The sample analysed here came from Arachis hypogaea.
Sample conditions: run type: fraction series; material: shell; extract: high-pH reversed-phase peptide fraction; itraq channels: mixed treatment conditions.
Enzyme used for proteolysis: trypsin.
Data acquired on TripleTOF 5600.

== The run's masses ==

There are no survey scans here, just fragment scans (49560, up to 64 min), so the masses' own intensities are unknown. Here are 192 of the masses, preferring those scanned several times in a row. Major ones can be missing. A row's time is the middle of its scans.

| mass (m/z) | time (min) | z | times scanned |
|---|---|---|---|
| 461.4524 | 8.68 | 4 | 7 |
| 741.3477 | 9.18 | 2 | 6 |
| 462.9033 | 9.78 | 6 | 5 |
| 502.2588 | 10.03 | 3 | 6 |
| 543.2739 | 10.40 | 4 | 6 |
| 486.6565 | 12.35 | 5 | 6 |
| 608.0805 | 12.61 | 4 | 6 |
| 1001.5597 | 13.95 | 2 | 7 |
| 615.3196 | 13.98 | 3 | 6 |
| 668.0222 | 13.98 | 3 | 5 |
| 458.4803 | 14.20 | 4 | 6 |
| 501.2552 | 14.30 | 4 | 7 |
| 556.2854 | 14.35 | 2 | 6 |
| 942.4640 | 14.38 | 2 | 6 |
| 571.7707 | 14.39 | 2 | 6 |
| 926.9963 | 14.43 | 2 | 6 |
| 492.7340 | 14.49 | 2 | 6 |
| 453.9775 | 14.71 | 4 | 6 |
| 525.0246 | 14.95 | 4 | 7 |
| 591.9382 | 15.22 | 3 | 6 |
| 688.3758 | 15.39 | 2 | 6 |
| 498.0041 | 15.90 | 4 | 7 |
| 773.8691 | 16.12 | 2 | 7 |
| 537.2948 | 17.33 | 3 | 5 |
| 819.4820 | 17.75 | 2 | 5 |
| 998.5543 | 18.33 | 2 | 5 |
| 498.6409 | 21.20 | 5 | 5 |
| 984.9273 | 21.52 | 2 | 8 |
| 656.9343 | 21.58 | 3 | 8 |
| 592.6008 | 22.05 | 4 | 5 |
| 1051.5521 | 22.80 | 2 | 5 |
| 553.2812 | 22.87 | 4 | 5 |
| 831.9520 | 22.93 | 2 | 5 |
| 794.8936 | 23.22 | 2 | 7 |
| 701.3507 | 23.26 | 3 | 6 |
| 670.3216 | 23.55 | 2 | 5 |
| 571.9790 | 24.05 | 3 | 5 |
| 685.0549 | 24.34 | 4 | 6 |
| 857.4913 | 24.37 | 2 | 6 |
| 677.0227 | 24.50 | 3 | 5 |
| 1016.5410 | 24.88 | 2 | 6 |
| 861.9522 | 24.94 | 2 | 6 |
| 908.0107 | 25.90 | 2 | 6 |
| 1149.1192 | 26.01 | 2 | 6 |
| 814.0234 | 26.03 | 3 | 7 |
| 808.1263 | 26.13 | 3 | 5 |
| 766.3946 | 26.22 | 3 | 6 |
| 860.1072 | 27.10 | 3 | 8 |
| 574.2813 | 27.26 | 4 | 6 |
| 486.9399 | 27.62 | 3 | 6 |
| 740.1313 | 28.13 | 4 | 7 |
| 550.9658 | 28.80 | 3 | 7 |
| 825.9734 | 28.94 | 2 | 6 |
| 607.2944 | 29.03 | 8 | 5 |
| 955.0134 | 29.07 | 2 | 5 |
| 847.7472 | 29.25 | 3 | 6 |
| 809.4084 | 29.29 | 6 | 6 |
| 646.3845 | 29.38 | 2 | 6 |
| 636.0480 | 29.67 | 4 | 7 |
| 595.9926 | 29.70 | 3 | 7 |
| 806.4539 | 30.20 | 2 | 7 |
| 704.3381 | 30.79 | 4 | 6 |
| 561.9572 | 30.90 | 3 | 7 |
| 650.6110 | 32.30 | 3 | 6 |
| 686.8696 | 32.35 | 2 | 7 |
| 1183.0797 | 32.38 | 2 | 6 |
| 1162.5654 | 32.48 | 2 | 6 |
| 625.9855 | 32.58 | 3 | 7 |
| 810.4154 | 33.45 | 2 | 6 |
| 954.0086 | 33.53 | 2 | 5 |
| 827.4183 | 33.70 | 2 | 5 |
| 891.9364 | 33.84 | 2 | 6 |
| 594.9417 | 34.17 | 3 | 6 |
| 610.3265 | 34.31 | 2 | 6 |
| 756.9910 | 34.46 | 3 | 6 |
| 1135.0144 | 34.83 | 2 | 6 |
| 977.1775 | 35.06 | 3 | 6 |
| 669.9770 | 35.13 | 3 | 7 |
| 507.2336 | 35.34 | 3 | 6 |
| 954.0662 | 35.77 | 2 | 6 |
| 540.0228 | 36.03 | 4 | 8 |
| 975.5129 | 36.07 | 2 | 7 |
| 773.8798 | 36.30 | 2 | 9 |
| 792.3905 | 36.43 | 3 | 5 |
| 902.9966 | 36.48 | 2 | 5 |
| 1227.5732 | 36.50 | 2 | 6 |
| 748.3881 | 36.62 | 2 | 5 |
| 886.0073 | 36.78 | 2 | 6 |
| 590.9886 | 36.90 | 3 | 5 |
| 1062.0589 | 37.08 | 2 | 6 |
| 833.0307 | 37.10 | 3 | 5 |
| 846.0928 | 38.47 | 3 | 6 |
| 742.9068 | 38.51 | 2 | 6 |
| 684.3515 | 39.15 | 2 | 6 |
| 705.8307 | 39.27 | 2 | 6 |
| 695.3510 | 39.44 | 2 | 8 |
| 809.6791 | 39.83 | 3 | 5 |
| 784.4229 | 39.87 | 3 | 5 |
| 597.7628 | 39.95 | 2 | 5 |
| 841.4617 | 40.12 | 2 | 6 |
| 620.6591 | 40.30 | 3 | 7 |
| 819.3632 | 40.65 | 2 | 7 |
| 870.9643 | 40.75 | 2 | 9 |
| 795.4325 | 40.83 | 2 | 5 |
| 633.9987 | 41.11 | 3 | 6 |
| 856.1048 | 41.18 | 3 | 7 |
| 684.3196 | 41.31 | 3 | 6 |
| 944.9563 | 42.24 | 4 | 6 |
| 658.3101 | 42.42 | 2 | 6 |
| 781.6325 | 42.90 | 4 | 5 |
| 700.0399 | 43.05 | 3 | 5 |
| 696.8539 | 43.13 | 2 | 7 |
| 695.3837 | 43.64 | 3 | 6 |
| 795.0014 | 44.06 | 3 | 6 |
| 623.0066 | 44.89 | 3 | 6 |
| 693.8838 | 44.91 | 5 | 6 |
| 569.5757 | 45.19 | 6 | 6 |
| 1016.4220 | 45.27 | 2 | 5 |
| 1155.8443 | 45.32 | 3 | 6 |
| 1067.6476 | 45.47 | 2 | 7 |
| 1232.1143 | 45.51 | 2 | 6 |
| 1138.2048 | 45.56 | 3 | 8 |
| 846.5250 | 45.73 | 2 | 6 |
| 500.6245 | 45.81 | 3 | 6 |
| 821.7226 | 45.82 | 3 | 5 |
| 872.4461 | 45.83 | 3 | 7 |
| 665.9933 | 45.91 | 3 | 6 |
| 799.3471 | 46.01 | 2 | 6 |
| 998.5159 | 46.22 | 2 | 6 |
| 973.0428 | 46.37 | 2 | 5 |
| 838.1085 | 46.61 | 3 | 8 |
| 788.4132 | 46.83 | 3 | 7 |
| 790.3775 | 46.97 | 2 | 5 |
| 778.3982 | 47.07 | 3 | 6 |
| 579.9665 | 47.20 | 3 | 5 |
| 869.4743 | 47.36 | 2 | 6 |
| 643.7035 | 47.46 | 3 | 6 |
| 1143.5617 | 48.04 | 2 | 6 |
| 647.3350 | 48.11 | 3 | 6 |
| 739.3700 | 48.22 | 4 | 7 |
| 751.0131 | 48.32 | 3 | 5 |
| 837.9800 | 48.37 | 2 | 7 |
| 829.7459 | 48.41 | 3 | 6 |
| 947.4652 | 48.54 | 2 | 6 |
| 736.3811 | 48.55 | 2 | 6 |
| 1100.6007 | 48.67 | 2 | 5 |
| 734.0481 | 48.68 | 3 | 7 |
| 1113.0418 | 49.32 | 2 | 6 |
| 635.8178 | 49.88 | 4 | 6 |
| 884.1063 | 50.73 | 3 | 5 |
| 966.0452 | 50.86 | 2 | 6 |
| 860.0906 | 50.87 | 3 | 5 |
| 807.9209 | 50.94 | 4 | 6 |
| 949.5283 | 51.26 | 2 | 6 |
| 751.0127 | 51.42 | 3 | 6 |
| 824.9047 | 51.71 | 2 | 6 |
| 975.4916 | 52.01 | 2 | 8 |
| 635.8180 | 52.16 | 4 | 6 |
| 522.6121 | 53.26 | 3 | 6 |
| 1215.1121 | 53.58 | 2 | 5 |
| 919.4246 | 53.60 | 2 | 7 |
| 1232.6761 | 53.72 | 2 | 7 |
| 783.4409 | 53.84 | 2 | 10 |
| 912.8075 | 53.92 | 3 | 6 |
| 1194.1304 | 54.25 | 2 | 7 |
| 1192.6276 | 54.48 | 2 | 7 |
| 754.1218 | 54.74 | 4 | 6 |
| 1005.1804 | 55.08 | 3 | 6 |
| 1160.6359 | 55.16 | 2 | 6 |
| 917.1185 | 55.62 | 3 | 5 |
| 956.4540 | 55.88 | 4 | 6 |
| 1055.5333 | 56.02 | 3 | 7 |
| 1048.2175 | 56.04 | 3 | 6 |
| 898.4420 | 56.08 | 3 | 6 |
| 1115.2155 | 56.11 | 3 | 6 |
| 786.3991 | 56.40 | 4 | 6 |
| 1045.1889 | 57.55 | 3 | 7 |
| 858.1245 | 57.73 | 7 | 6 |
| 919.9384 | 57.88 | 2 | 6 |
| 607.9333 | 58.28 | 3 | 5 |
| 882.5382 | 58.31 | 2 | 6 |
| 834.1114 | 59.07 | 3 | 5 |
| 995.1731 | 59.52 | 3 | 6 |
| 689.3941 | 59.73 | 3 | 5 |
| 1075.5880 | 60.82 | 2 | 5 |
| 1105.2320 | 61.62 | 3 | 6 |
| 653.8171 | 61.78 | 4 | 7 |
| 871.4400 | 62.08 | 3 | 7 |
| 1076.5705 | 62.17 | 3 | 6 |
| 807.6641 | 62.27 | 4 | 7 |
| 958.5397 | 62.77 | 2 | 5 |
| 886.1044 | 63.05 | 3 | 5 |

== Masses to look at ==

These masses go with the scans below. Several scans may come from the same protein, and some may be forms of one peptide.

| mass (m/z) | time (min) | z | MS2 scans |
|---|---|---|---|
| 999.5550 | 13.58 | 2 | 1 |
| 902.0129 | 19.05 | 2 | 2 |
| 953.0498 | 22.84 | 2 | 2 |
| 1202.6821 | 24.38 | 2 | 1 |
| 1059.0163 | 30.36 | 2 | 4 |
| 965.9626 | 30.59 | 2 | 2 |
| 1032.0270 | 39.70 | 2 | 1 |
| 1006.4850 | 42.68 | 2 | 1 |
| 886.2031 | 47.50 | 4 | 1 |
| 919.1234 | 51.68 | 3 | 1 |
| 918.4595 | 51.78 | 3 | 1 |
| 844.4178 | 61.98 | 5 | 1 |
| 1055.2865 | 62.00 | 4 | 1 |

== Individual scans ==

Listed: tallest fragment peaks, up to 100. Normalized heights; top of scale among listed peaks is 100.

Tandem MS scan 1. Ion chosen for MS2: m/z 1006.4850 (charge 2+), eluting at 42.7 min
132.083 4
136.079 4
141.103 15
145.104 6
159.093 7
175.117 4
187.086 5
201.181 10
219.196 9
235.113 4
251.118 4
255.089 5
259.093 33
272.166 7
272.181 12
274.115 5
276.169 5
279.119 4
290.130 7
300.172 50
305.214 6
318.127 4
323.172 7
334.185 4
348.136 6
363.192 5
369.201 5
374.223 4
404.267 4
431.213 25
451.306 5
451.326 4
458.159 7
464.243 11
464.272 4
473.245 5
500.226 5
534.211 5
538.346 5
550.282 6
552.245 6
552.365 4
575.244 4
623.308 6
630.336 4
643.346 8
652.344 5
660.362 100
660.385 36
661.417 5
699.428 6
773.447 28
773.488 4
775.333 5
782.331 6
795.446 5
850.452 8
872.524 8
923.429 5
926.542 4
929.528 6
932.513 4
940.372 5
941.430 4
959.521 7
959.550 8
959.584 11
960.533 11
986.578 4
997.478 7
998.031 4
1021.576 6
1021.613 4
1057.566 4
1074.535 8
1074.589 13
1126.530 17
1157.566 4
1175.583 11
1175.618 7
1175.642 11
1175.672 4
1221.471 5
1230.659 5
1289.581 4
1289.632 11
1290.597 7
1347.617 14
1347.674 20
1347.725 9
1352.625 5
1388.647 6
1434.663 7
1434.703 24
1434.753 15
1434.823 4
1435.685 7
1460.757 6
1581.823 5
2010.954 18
Interpreted peaks: 175.117 -> y1 +R | 276.169 -> y2 +T | 363.192 -> y3 +S | 464.243 -> y4 +T | 660.362 -> y6 +PV | 773.447 -> y7 +I | 872.524 -> y8 +V | 959.550 -> y9 +S | 1074.589 -> y10 +D | 1175.618 -> y11 +T | 1347.674 -> y13 +GD | 1434.703 -> y14 +S | 1581.823 -> y15 +F | 300.172 -> b2 +IW | 431.213 -> b3 +M | 1352.625 -> b12 | 643.346 -> y6-NH3 | 1057.566 -> y10-NH3 | 941.430 -> y17-NH3²⁺ | 272.181 -> a2 | 997.478 -> p-H2O²⁺ | 290.130 -> internal-TST | 159.093 -> W immonium | 1435.685 -> y14 M+1
Sequence: IWMFSGDTDSVIPVTSTR
Est. probability: 0.50
Also possible: IWMFSGDTDSVLPVTSTR (confidence 0.50)
I/L variants: identical fragment masses.

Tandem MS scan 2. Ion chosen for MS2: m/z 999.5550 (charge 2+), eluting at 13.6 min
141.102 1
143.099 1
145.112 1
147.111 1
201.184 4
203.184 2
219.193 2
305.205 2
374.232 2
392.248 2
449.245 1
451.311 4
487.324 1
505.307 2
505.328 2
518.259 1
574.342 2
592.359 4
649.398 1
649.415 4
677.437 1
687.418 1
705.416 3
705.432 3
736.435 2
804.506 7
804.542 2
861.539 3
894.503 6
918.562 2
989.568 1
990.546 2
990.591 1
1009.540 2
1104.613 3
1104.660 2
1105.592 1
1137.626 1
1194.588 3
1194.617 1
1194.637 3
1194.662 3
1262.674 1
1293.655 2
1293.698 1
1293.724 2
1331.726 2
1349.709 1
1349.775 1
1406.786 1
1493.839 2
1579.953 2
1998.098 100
Interpreted peaks: 451.311 -> y1 +K(+304.21) | 649.415 -> y3 +PT | 736.435 -> y4 +S | 894.503 -> y6 +GT | 1009.540 -> y7 +D | 1137.626 -> y9 +GA | 1194.617 -> y10 +G | 1293.698 -> y11 +V | 1406.786 -> y12 +I | 1493.839 -> y13 +S | 392.248 -> b1 +(+304.21)-S | 505.328 -> b2 +I | 592.359 -> b3 +S | 705.432 -> b4 +I | 804.506 -> b5 +V | 861.539 -> b6 +G | 918.562 -> b7 +G | 989.568 -> b8 +A | 1104.613 -> b9 +D | 1262.674 -> b11 +GT | 1349.709 -> b12 +S | 487.324 -> b2-H2O | 574.342 -> b3-H2O | 687.418 -> b4-H2O | 1331.726 -> b12-H2O | 677.437 -> a4 | 990.546 -> p-H2O²⁺ | 1998.098 -> p | 305.205 -> whole tag
Sequence: (+304.21)-SISIVGGADGTSPTK(+304.21)
Est. probability: 0.99

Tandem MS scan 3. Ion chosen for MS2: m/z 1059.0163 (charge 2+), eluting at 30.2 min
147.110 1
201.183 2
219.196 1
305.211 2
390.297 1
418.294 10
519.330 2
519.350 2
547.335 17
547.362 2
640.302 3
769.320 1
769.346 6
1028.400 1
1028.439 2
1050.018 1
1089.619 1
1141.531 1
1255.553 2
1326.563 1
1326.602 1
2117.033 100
Interpreted peaks: 640.302 -> y5 | 769.346 -> y6 +E | 1028.439 -> y9 +SGD | 1141.531 -> y10 +L | 1255.553 -> y11 +N | 1326.602 -> y12 +A | 418.294 -> b1 +(+304.21)-L | 547.335 -> b2 +E | 1089.619 -> b7 | 390.297 -> a1 | 519.350 -> a2 | 1050.018 -> p-H2O²⁺ | 2117.033 -> p | 305.211 -> whole tag
Sequence: (+304.21)-LEPFANLSGDESYQSR
Est. probability: 0.99

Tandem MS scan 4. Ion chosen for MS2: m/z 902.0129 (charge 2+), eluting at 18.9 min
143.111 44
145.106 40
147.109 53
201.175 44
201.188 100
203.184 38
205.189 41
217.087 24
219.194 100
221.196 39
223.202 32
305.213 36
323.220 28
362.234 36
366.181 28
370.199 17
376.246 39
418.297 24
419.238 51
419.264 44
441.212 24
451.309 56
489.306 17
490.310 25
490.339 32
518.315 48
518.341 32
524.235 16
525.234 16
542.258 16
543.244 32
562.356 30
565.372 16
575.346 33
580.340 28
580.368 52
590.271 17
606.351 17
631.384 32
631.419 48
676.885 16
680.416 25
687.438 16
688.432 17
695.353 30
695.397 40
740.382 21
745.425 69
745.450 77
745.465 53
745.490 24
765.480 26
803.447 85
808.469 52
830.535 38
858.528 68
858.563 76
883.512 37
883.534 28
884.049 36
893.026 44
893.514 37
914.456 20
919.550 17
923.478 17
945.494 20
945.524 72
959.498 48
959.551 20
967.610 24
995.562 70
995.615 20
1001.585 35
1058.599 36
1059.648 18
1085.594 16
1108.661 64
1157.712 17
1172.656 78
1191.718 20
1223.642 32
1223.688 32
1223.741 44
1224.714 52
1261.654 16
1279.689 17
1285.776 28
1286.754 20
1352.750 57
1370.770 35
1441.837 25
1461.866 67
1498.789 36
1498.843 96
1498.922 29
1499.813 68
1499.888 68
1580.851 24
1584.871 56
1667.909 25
Interpreted peaks: 451.309 -> y1 +K(+304.21) | 580.368 -> y2 +E | 695.397 -> y3 +D | 808.469 -> y4 +I | 945.524 -> y5 +H | 1058.599 -> y6 +I | 1172.656 -> y7 +N | 1285.776 -> y8 +L | 1441.837 -> y10 +GV | 362.234 -> b1 +(+304.21)-G | 419.264 -> b2 +G | 518.315 -> b3 +V | 631.419 -> b4 +L | 745.450 -> b5 +N | 858.528 -> b6 +I | 995.615 -> b7 +H | 1108.661 -> b8 +I | 1223.688 -> b9 +D | 1352.750 -> b10 +E | 676.885 -> b10²⁺ | 562.356 -> y2-H2O | 489.306 -> b7-H2O²⁺ | 490.339 -> a3 | 830.535 -> a6 | 967.610 -> a7 | 893.026 -> p-H2O²⁺ | 893.514 -> p-NH3²⁺ | 366.181 -> internal-HID | 305.213 -> whole tag
Sequence: (+304.21)-GGVLNIHIDEK(+304.21)
Est. probability: 0.99

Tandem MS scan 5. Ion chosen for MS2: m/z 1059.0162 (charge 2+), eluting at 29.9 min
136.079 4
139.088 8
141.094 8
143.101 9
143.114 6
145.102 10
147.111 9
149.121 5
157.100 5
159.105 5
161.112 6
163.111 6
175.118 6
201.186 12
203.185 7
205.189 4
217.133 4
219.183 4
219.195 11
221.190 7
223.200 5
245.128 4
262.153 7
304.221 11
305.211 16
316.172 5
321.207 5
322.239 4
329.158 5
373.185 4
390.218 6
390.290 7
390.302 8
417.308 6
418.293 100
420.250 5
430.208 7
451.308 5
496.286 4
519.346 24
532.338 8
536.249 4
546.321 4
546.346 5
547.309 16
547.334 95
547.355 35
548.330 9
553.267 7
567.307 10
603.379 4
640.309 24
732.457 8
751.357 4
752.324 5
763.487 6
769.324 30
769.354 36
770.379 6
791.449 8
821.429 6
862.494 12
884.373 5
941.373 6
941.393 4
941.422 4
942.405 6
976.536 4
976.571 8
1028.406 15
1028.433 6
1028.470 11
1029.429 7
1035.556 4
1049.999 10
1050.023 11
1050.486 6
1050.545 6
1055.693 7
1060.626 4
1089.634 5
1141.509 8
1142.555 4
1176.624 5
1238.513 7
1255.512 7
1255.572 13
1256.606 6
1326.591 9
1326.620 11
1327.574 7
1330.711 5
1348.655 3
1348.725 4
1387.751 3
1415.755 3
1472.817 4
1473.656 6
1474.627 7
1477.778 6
Same precursor as scan 3 and at about the same time. Recurring here: scan 3's b2, b7, y5, y6, y9, y10, y11 and y12.
Interpreted peaks: 175.118 -> y1 +R | 262.153 -> y2 +S | 390.218 -> y3 +Q | 553.267 -> y4 +Y | 640.309 -> y5 +S | 769.354 -> y6 +E | 884.373 -> y7 +D | 941.393 -> y8 +G | 1028.433 -> y9 +S | 1141.509 -> y10 +L | 1255.572 -> y11 +N | 1326.591 -> y12 +A | 1473.656 -> y13 +F | 418.293 -> b1 +(+304.21)-L | 547.334 -> b2 +E | 791.449 -> b4 +PF | 862.494 -> b5 +A | 976.536 -> b6 +N | 1089.634 -> b7 +L | 1176.624 -> b8 +S | 1348.725 -> b10 +GD | 1477.778 -> b11 +E | 245.128 -> y2-NH3 | 373.185 -> y3-NH3 | 536.249 -> y4-NH3 | 751.357 -> y6-H2O | 752.324 -> y6-NH3 | 1238.513 -> y11-NH3 | 1330.711 -> b10-H2O | 390.302 -> a1 | 519.346 -> a2 | 1050.023 -> p-H2O²⁺ | 1050.486 -> p-NH3²⁺ | 430.208 -> internal-PFAN | 305.211 -> whole tag | 548.330 -> b2 M+1 | 1327.574 -> y12 M+1
Sequence: (+304.21)-LEPFANLSGDESYQSR
Est. probability: 0.99

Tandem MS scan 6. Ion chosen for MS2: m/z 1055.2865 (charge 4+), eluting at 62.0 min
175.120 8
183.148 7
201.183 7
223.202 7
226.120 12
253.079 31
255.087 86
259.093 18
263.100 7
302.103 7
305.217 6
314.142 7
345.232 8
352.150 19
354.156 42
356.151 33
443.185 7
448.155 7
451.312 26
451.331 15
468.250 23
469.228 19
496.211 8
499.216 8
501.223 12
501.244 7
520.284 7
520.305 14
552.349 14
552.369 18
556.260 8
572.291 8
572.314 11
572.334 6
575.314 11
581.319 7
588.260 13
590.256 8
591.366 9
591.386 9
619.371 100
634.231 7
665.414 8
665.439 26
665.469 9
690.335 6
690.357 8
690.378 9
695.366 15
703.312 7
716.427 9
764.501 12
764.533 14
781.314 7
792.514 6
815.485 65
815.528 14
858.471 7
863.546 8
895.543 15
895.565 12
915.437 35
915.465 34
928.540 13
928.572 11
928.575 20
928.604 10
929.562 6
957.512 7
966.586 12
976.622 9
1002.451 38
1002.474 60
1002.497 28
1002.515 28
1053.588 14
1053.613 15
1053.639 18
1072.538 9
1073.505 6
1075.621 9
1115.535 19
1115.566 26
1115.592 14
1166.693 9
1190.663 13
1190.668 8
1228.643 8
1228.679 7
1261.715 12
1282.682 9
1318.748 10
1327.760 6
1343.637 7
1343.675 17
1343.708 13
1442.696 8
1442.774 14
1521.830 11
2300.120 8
Interpreted peaks: 175.120 -> y1 +R | 345.232 -> y3 +LG | 575.314 -> y5 +TE | 915.465 -> y8 +PNE | 1002.474 -> y9 +S | 1115.566 -> y10 +L | 1228.643 -> y11 +I | 1343.675 -> y12 +D | 1442.774 -> y13 +V | 2300.120 -> y20 | 520.305 -> b3 +(+304.21)-SAG | 619.371 -> b4 +V | 716.427 -> b5 +P | 815.485 -> b6 +V | 928.575 -> b7 +I | 1075.621 -> b8 +F | 1190.668 -> b9 +D | 1261.715 -> b10 +A | 1318.748 -> b11 +G | 468.250 -> internal-IPQE | 572.314 -> internal-PVIFD | 695.366 -> internal-PQELLN | 305.217 -> whole tag
Sequence: (+304.21)-SAGVPVIFDAGGMDSPIPQELLNYVDILSPNETELGR
Est. probability: 0.99

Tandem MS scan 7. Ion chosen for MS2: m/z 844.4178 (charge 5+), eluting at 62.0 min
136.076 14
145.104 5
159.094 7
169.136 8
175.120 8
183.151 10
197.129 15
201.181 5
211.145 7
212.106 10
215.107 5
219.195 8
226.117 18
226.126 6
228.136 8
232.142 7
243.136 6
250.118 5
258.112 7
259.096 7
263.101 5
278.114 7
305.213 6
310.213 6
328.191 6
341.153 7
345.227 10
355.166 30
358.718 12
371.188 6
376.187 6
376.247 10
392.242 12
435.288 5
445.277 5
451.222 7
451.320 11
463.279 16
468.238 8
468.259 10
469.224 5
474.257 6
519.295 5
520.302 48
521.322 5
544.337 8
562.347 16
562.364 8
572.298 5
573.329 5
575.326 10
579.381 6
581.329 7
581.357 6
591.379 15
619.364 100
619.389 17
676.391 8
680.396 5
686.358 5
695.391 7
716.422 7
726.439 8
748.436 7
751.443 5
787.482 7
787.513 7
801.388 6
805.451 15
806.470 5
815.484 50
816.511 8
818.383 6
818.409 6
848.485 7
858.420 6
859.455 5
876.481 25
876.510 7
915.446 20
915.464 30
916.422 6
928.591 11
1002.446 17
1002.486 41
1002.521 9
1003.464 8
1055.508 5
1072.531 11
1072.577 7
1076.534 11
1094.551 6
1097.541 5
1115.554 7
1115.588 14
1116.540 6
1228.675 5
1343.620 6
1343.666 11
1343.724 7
The same neutral mass as scan 6, at another charge and at about the same time. Shared peaks include scan 6's b7, y1, y3, y5, y8, y9, y10 and y12.
Interpreted peaks: 175.120 -> y1 +R | 232.142 -> y2 +G | 345.227 -> y3 +L | 474.257 -> y4 +E | 575.326 -> y5 +T | 818.409 -> y7 +NE | 915.446 -> y8 +P | 1002.486 -> y9 +S | 1115.554 -> y10 +L | 1228.675 -> y11 +I | 1343.666 -> y12 +D | 392.242 -> b1 +(+304.21)-S | 463.279 -> b2 +A | 520.302 -> b3 +G | 619.364 -> b4 +V | 716.422 -> b5 +P | 815.484 -> b6 +V | 928.591 -> b7 +I | 215.107 -> y2-NH3 | 328.191 -> y3-NH3 | 686.358 -> y6-H2O | 801.388 -> y7-NH3 | 1097.541 -> y10-H2O | 445.277 -> b2-H2O | 435.288 -> a2 | 591.379 -> a4 | 228.136 -> internal-AGV | 310.213 -> internal-PVI | 355.166 -> internal-PQE | 371.188 -> internal-QEL | 376.187 -> internal-IFD | 468.238 -> internal-IPQE | 572.298 -> internal-PVIFD | 581.329 -> internal-PQELL | 136.076 -> Y immonium | 305.213 -> whole tag | 1116.540 -> y10 M+1
Sequence: (+304.21)-SAGVPVIFDAGGMDSPIPQELLNYVDILSPNETELGR
Est. probability: 0.99

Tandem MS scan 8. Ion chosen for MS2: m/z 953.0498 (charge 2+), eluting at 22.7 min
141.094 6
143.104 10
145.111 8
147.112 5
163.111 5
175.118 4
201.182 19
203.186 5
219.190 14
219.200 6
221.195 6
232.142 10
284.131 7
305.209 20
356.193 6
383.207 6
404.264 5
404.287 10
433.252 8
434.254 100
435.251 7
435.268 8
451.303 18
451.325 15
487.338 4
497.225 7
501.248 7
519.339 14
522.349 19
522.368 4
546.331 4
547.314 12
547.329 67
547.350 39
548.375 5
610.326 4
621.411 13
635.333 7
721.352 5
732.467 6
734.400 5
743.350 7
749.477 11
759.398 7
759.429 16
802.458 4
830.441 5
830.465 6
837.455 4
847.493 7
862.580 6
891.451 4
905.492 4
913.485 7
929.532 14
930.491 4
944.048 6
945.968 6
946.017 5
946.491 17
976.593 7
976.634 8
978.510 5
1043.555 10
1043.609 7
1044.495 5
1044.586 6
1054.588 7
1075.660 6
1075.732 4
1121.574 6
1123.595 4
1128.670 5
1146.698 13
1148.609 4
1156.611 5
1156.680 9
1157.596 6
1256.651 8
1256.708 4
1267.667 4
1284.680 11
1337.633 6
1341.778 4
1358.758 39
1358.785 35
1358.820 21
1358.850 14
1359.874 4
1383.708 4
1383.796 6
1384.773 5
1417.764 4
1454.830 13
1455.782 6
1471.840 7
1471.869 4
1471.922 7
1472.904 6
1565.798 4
Interpreted peaks: 451.325 -> y1 +K(+304.21) | 522.349 -> y2 +A | 621.411 -> y3 +V | 749.477 -> y4 +Q | 862.580 -> y5 +I | 976.593 -> y6 +N | 1075.660 -> y7 +V | 1146.698 -> y8 +A | 1358.785 -> y10 +PD | 1471.869 -> y11 +I | 434.254 -> b1 +(+304.21)-E | 547.329 -> b2 +I | 759.429 -> b4 +PD | 830.465 -> b5 +A | 929.532 -> b6 +V | 1043.555 -> b7 +N | 1156.680 -> b8 +I | 1284.680 -> b9 +Q | 1383.796 -> b10 +V | 1454.830 -> b11 +A | 732.467 -> y4-NH3 | 1341.778 -> y10-NH3 | 1267.667 -> b9-NH3 | 519.339 -> a2 | 802.458 -> a5 | 1256.708 -> a9 | 944.048 -> p-H2O²⁺ | 356.193 -> internal-NIQ | 497.225 -> internal-PDAVN | 305.209 -> whole tag | 435.251 -> b1 M+1
Sequence: (+304.21)-EIPDAVNIQVAK(+304.21)
Est. probability: 0.99

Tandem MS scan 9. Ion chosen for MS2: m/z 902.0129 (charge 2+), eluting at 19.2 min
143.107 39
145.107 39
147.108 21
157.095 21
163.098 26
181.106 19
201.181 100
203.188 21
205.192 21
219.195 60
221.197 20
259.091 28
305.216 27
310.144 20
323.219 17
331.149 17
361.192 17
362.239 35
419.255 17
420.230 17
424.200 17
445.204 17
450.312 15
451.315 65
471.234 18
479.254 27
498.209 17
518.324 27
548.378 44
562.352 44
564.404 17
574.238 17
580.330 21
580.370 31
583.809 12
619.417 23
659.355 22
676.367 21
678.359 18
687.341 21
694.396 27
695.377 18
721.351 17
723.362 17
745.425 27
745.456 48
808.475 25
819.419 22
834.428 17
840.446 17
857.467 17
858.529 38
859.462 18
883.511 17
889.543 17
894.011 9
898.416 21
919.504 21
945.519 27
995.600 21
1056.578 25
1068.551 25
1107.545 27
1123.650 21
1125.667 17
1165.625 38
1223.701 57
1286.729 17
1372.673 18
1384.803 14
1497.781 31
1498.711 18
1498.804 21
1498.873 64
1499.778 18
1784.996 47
Same precursor as scan 4 and at about the same time. Recurring here: that scan's b5, b6, b7, b9, y1, y2, y4 and y5.
Interpreted peaks: 451.315 -> y1 +K(+304.21) | 580.370 -> y2 +E | 695.377 -> y3 +D | 808.475 -> y4 +I | 945.519 -> y5 +H | 1384.803 -> y9 | 362.239 -> b1 +(+304.21)-G | 419.255 -> b2 +G | 518.324 -> b3 +V | 745.456 -> b5 +LN | 858.529 -> b6 +I | 995.600 -> b7 +H | 1223.701 -> b9 +ID | 562.352 -> y2-H2O | 678.359 -> y3-NH3 | 479.254 -> internal-IHID | 305.216 -> whole tag
Sequence: (+304.21)-GGVLNIHIDEK(+304.21)
Est. probability: 0.99

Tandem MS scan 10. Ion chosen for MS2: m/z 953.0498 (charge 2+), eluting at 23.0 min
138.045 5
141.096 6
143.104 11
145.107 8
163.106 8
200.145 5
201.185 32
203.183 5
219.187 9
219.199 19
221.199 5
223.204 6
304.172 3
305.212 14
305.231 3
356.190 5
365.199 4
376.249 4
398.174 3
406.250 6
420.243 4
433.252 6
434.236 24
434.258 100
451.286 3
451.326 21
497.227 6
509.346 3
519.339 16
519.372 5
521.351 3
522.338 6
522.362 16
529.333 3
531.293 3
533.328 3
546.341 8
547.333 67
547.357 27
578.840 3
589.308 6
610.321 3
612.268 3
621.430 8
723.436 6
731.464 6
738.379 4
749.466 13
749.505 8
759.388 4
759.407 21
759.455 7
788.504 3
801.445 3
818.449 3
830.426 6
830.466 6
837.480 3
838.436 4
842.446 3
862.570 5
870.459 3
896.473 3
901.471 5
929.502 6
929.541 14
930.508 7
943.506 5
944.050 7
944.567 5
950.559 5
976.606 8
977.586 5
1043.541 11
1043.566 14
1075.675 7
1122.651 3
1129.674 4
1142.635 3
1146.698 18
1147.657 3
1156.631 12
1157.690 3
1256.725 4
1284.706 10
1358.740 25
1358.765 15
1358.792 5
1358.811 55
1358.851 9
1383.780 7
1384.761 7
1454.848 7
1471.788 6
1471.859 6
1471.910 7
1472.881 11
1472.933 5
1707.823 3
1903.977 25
The same precursor as scan 8 and at about the same time. Shared peaks include scan 8's y2, y4, y5, y6, y7, y8, y10 and y11.
Interpreted peaks: 451.326 -> y1 +K(+304.21) | 522.362 -> y2 +A | 621.430 -> y3 +V | 749.466 -> y4 +Q | 862.570 -> y5 +I | 976.606 -> y6 +N | 1075.675 -> y7 +V | 1146.698 -> y8 +A | 1358.792 -> y10 +PD | 1471.859 -> y11 +I | 434.258 -> b1 +(+304.21)-E | 547.333 -> b2 +I | 759.407 -> b4 +PD | 830.466 -> b5 +A | 929.541 -> b6 +V | 1043.566 -> b7 +N | 1156.631 -> b8 +I | 1284.706 -> b9 +Q | 1383.780 -> b10 +V | 1454.848 -> b11 +A | 731.464 -> y4-H2O | 1129.674 -> y8-NH3 | 529.333 -> b2-H2O | 406.250 -> a1 | 519.339 -> a2 | 1256.725 -> a9 | 944.050 -> p-H2O²⁺ | 944.567 -> p-NH3²⁺ | 356.190 -> internal-NIQ | 497.227 -> internal-PDAVN | 610.321 -> internal-PDAVNI | 305.212 -> whole tag | 1384.761 -> b10 M+1
Sequence: (+304.21)-EIPDAVNIQVAK(+304.21)
Est. probability: 0.99

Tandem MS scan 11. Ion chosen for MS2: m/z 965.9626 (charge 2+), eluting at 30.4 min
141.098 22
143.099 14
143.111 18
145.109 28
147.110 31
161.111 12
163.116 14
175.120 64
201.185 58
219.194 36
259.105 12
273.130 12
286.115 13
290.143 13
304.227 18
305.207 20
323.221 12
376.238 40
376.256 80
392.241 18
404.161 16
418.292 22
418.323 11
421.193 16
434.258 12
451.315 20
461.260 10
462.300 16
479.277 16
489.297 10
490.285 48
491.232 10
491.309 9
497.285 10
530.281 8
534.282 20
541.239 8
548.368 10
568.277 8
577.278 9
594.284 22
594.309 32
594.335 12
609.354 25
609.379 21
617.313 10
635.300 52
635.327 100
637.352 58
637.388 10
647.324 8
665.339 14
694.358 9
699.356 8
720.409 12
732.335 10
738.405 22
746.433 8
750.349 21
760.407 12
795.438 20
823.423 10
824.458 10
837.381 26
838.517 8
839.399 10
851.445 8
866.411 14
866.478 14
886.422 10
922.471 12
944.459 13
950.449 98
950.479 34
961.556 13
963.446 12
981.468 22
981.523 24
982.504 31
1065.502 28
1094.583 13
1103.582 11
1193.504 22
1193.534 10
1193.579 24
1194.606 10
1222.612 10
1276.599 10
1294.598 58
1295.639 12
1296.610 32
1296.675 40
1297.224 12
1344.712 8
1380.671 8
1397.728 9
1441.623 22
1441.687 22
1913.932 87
Interpreted peaks: 175.120 -> y1 +R | 290.143 -> y2 +D | 421.193 -> y3 +M | 534.282 -> y4 +L | 635.327 -> y5 +T | 750.349 -> y6 +D | 837.381 -> y7 +S | 950.449 -> y8 +L | 1065.502 -> y9 +D | 1193.534 -> y11 +GA | 1294.598 -> y12 +T | 1441.687 -> y13 +F | 376.256 -> b1 +(+304.21)-A | 490.285 -> b2 +N | 637.352 -> b3 +F | 738.405 -> b4 +T | 795.438 -> b5 +G | 866.478 -> b6 +A | 981.468 -> b7 +D | 1094.583 -> b8 +L | 1296.610 -> b10 +SD | 1397.728 -> b11 +T | 273.130 -> y2-NH3 | 404.161 -> y3-NH3 | 617.313 -> y5-H2O | 732.335 -> y6-H2O | 1276.599 -> y12-H2O | 720.409 -> b4-H2O | 963.446 -> b7-H2O | 1380.671 -> b11-NH3 | 462.300 -> a2 | 609.354 -> a3
Sequence: (+304.21)-ANFTGADLSDTLMDR
Est. probability: 0.99

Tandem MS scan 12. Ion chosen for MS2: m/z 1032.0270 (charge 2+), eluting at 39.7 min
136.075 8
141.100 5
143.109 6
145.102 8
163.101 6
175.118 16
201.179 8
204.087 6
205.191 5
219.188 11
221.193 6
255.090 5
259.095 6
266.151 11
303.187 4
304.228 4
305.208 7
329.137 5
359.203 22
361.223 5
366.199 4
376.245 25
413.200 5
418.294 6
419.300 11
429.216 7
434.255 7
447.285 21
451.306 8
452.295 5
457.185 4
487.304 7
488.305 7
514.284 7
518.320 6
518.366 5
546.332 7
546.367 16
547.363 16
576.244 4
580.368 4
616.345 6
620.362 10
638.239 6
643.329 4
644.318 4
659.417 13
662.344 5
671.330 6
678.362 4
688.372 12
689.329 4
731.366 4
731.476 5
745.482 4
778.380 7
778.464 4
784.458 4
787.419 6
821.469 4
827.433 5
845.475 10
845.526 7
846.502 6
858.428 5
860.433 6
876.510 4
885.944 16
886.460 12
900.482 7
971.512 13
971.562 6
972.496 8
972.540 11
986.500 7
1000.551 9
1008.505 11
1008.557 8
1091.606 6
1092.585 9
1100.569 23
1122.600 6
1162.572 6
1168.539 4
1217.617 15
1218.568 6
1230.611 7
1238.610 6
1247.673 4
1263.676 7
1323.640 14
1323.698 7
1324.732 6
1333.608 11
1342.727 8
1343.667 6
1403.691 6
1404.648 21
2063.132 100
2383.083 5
Interpreted peaks: none
Sequence: not identified

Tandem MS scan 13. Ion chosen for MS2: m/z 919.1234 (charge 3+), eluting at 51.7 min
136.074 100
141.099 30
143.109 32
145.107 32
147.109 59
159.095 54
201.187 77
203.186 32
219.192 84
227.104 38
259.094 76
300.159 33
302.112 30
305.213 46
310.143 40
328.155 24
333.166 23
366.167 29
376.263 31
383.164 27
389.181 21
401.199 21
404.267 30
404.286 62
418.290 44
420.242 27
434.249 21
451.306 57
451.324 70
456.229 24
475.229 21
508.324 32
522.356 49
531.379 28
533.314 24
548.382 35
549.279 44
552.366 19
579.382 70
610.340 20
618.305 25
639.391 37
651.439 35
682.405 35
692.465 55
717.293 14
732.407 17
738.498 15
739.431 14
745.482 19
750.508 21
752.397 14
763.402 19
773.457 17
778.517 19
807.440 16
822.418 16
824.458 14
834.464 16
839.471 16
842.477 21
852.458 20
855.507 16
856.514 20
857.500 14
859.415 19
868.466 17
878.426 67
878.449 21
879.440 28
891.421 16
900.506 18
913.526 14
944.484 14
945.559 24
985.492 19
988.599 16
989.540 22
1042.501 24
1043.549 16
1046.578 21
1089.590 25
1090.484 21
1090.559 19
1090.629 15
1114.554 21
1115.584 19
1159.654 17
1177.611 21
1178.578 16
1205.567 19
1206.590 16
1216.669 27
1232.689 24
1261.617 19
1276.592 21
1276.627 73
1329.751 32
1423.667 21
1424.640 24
Interpreted peaks: 451.324 -> y1 +K(+304.21) | 522.356 -> y2 +A | 579.382 -> y3 +G | 692.465 -> y4 +L | 855.507 -> y5 +Y | 1232.689 -> y8 +ETF | 1329.751 -> y9 +P | 404.286 -> b1 +(+304.21)-V | 682.405 -> b3 +MF | 985.492 -> b6 +STD | 1042.501 -> b7 +G | 1205.567 -> b8 +Y | 1276.627 -> b9 +A | 1423.667 -> b10 +F | 852.458 -> b5-H2O | 310.143 -> internal-PET-H2O | 328.155 -> internal-PET | 475.229 -> internal-FPET | 136.074 -> Y immonium | 305.213 -> whole tag | 856.514 -> y5 M+1 | 1206.590 -> b8 M+1
Sequence: (+304.21)-VMFSTDGYAFPETFYLGAK(+304.21) as its M+3 isotope
Est. probability: 0.99

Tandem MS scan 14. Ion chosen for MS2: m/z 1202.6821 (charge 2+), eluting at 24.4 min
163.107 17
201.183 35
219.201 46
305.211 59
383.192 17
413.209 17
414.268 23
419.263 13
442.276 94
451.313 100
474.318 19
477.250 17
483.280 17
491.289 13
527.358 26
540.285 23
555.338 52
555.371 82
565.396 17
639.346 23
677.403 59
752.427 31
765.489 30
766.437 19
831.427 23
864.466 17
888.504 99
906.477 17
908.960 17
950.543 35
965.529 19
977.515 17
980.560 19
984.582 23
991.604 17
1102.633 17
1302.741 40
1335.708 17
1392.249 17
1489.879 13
Interpreted peaks: 451.313 -> y1 +K(+304.21) | 677.403 -> y3 +PE | 888.504 -> y5 +PN | 1102.633 -> y7 +TI | 442.276 -> b1 +(+304.21)-H | 555.371 -> b2 +L | 765.489 -> b4 +PL | 991.604 -> b6 +PE | 1302.741 -> b9 +PVD | 864.466 -> b13²⁺ | 977.515 -> b15²⁺ +PE | 984.582 -> y6-NH3 | 414.268 -> a1 | 527.358 -> a2 | 305.211 -> whole tag
Sequence: (+304.21)-HLPLPEPVDTIPNPEK(+304.21)
Est. probability: 0.99

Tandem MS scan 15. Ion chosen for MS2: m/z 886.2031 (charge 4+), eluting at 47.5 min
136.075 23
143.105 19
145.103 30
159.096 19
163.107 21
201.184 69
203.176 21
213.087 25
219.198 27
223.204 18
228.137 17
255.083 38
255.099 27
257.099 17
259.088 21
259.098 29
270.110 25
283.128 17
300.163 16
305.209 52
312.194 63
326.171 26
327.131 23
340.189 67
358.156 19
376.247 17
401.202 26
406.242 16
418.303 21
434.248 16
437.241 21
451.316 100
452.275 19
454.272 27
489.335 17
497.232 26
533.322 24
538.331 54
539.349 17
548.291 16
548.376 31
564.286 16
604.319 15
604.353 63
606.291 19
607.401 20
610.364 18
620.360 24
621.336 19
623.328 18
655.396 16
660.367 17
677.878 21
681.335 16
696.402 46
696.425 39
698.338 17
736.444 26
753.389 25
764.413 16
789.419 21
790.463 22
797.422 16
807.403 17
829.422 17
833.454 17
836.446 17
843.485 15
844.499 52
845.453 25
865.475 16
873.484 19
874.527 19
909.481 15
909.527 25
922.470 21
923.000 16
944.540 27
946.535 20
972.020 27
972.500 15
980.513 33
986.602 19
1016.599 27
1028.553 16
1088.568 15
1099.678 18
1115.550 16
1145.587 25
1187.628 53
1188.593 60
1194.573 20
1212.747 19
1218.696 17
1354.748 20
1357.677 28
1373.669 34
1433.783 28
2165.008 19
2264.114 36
Interpreted peaks: 451.316 -> y1 +K(+304.21) | 607.401 -> y3 +GV | 736.444 -> y4 +E | 873.484 -> y5 +H | 437.241 -> y5²⁺ | 986.602 -> y6 +I | 1099.678 -> y7 +L | 1212.747 -> y8 +L | 922.470 -> y15²⁺ | 972.020 -> y16²⁺ +V | 1028.553 -> y17²⁺ +I | 620.360 -> b3 +(+304.21)-SLD | 1373.669 -> b11 | 845.453 -> b5-H2O | 305.209 -> whole tag
Sequence: (+304.21)-SLDWGPSGGPDLIVDDGGDATLLIHEGVK(+304.21)
Est. probability: 0.90

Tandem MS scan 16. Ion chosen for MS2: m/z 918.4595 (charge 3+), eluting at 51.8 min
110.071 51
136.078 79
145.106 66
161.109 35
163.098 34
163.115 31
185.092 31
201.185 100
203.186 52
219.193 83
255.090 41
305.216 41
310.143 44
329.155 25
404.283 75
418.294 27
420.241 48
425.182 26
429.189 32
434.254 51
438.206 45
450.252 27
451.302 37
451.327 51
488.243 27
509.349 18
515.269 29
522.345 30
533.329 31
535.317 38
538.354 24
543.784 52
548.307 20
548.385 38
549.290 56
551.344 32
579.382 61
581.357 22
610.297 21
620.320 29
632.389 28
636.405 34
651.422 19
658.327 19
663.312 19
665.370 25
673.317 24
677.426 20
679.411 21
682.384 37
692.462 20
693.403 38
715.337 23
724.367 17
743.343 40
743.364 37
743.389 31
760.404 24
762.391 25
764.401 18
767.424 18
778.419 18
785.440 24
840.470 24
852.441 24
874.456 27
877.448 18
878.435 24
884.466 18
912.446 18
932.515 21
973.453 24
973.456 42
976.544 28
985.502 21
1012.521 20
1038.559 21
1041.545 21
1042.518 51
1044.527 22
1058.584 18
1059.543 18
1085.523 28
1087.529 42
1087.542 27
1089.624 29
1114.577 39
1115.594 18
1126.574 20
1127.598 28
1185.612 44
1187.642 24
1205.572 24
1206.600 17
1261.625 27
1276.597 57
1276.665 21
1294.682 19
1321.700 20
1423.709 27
Interpreted peaks: 451.327 -> y1 +K(+304.21) | 522.345 -> y2 +A | 579.382 -> y3 +G | 692.462 -> y4 +L | 665.370 -> y9²⁺ | 884.466 -> y13²⁺ | 404.283 -> b1 +(+304.21)-V | 535.317 -> b2 +M | 682.384 -> b3 +F | 985.502 -> b6 +STD | 1042.518 -> b7 +G | 1205.572 -> b8 +Y | 1276.597 -> b9 +A | 1423.709 -> b10 +F | 852.441 -> b5-H2O | 912.446 -> p-NH3³⁺ | 136.078 -> Y immonium | 305.216 -> whole tag
Sequence: (+304.21)-VMFSTDGYAFPETFYLGAK(+304.21) as its M+1 isotope
Est. probability: 0.99

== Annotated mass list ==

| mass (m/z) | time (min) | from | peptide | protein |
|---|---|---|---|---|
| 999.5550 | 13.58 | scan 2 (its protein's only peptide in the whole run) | (+304.21)-SISIVGGADGTSPTK(+304.21) | PITH domain-containing protein (A0A444WX18) (rests on one peptide) |
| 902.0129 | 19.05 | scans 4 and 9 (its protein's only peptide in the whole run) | (+304.21)-GGVLNIHIDEK(+304.21) | Isomerase (A0A445E971) (rests on one peptide) |
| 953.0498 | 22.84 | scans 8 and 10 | (+304.21)-EIPDAVNIQVAK(+304.21) | Ribokinase (A0A444Y2Z5) |
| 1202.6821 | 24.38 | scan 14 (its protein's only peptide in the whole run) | (+304.21)-HLPLPEPVDTIPNPEK(+304.21) | GS catalytic domain-containing protein (A0A445E722) (rests on one peptide) |
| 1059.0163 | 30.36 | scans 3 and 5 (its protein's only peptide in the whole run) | (+304.21)-LEPFANLSGDESYQSR | Hydroxymethylglutaryl-CoA synthase (A0A444Z990) (rests on one peptide) |
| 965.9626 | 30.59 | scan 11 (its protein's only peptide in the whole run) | (+304.21)-ANFTGADLSDTLMDR | Thylakoid lumenal protein (A0A444Z8Z4) (rests on one peptide) |
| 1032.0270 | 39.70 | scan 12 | unassigned | - |
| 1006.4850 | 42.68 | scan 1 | IWMFSGDTDSVIPVTSTR (I or L uncertain) | Carboxypeptidase (A0A445EN51) |
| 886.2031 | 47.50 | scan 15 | (+304.21)-SLDWGPSGGPDLIVDDGGDATLLIHEGVK(+304.21) | a variant or close relative of Adenosylhomocysteinase (A0A444ZRU7) |
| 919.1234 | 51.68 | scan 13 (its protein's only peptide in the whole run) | (+304.21)-VMFSTDGYAFPETFYLGAK(+304.21) as its M+3 isotope | GS catalytic domain-containing protein (A0A445E722) (rests on one peptide) |
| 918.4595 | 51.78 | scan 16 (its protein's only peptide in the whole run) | (+304.21)-VMFSTDGYAFPETFYLGAK(+304.21) as its M+1 isotope | GS catalytic domain-containing protein (A0A445E722) (rests on one peptide) |
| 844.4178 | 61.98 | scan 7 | (+304.21)-SAGVPVIFDAGGMDSPIPQELLNYVDILSPNETELGR | Ribokinase (A0A444Y2Z5) |
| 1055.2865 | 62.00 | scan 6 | (+304.21)-SAGVPVIFDAGGMDSPIPQELLNYVDILSPNETELGR | Ribokinase (A0A444Y2Z5) |

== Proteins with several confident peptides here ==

- Scans 6, 7, 8 and 10: 2 peptides of Ribokinase (Ahy_B08g091990, A0A444Y2Z5). These scans cover residues 207-218 and 246-282 of its 418 residues.
- Scans 13, 14 and 16: 2 peptides of GS catalytic domain-containing protein (Ahy_A02g005534, A0A445E722). These scans cover residues 309-327 and 755-770 of its 828 residues.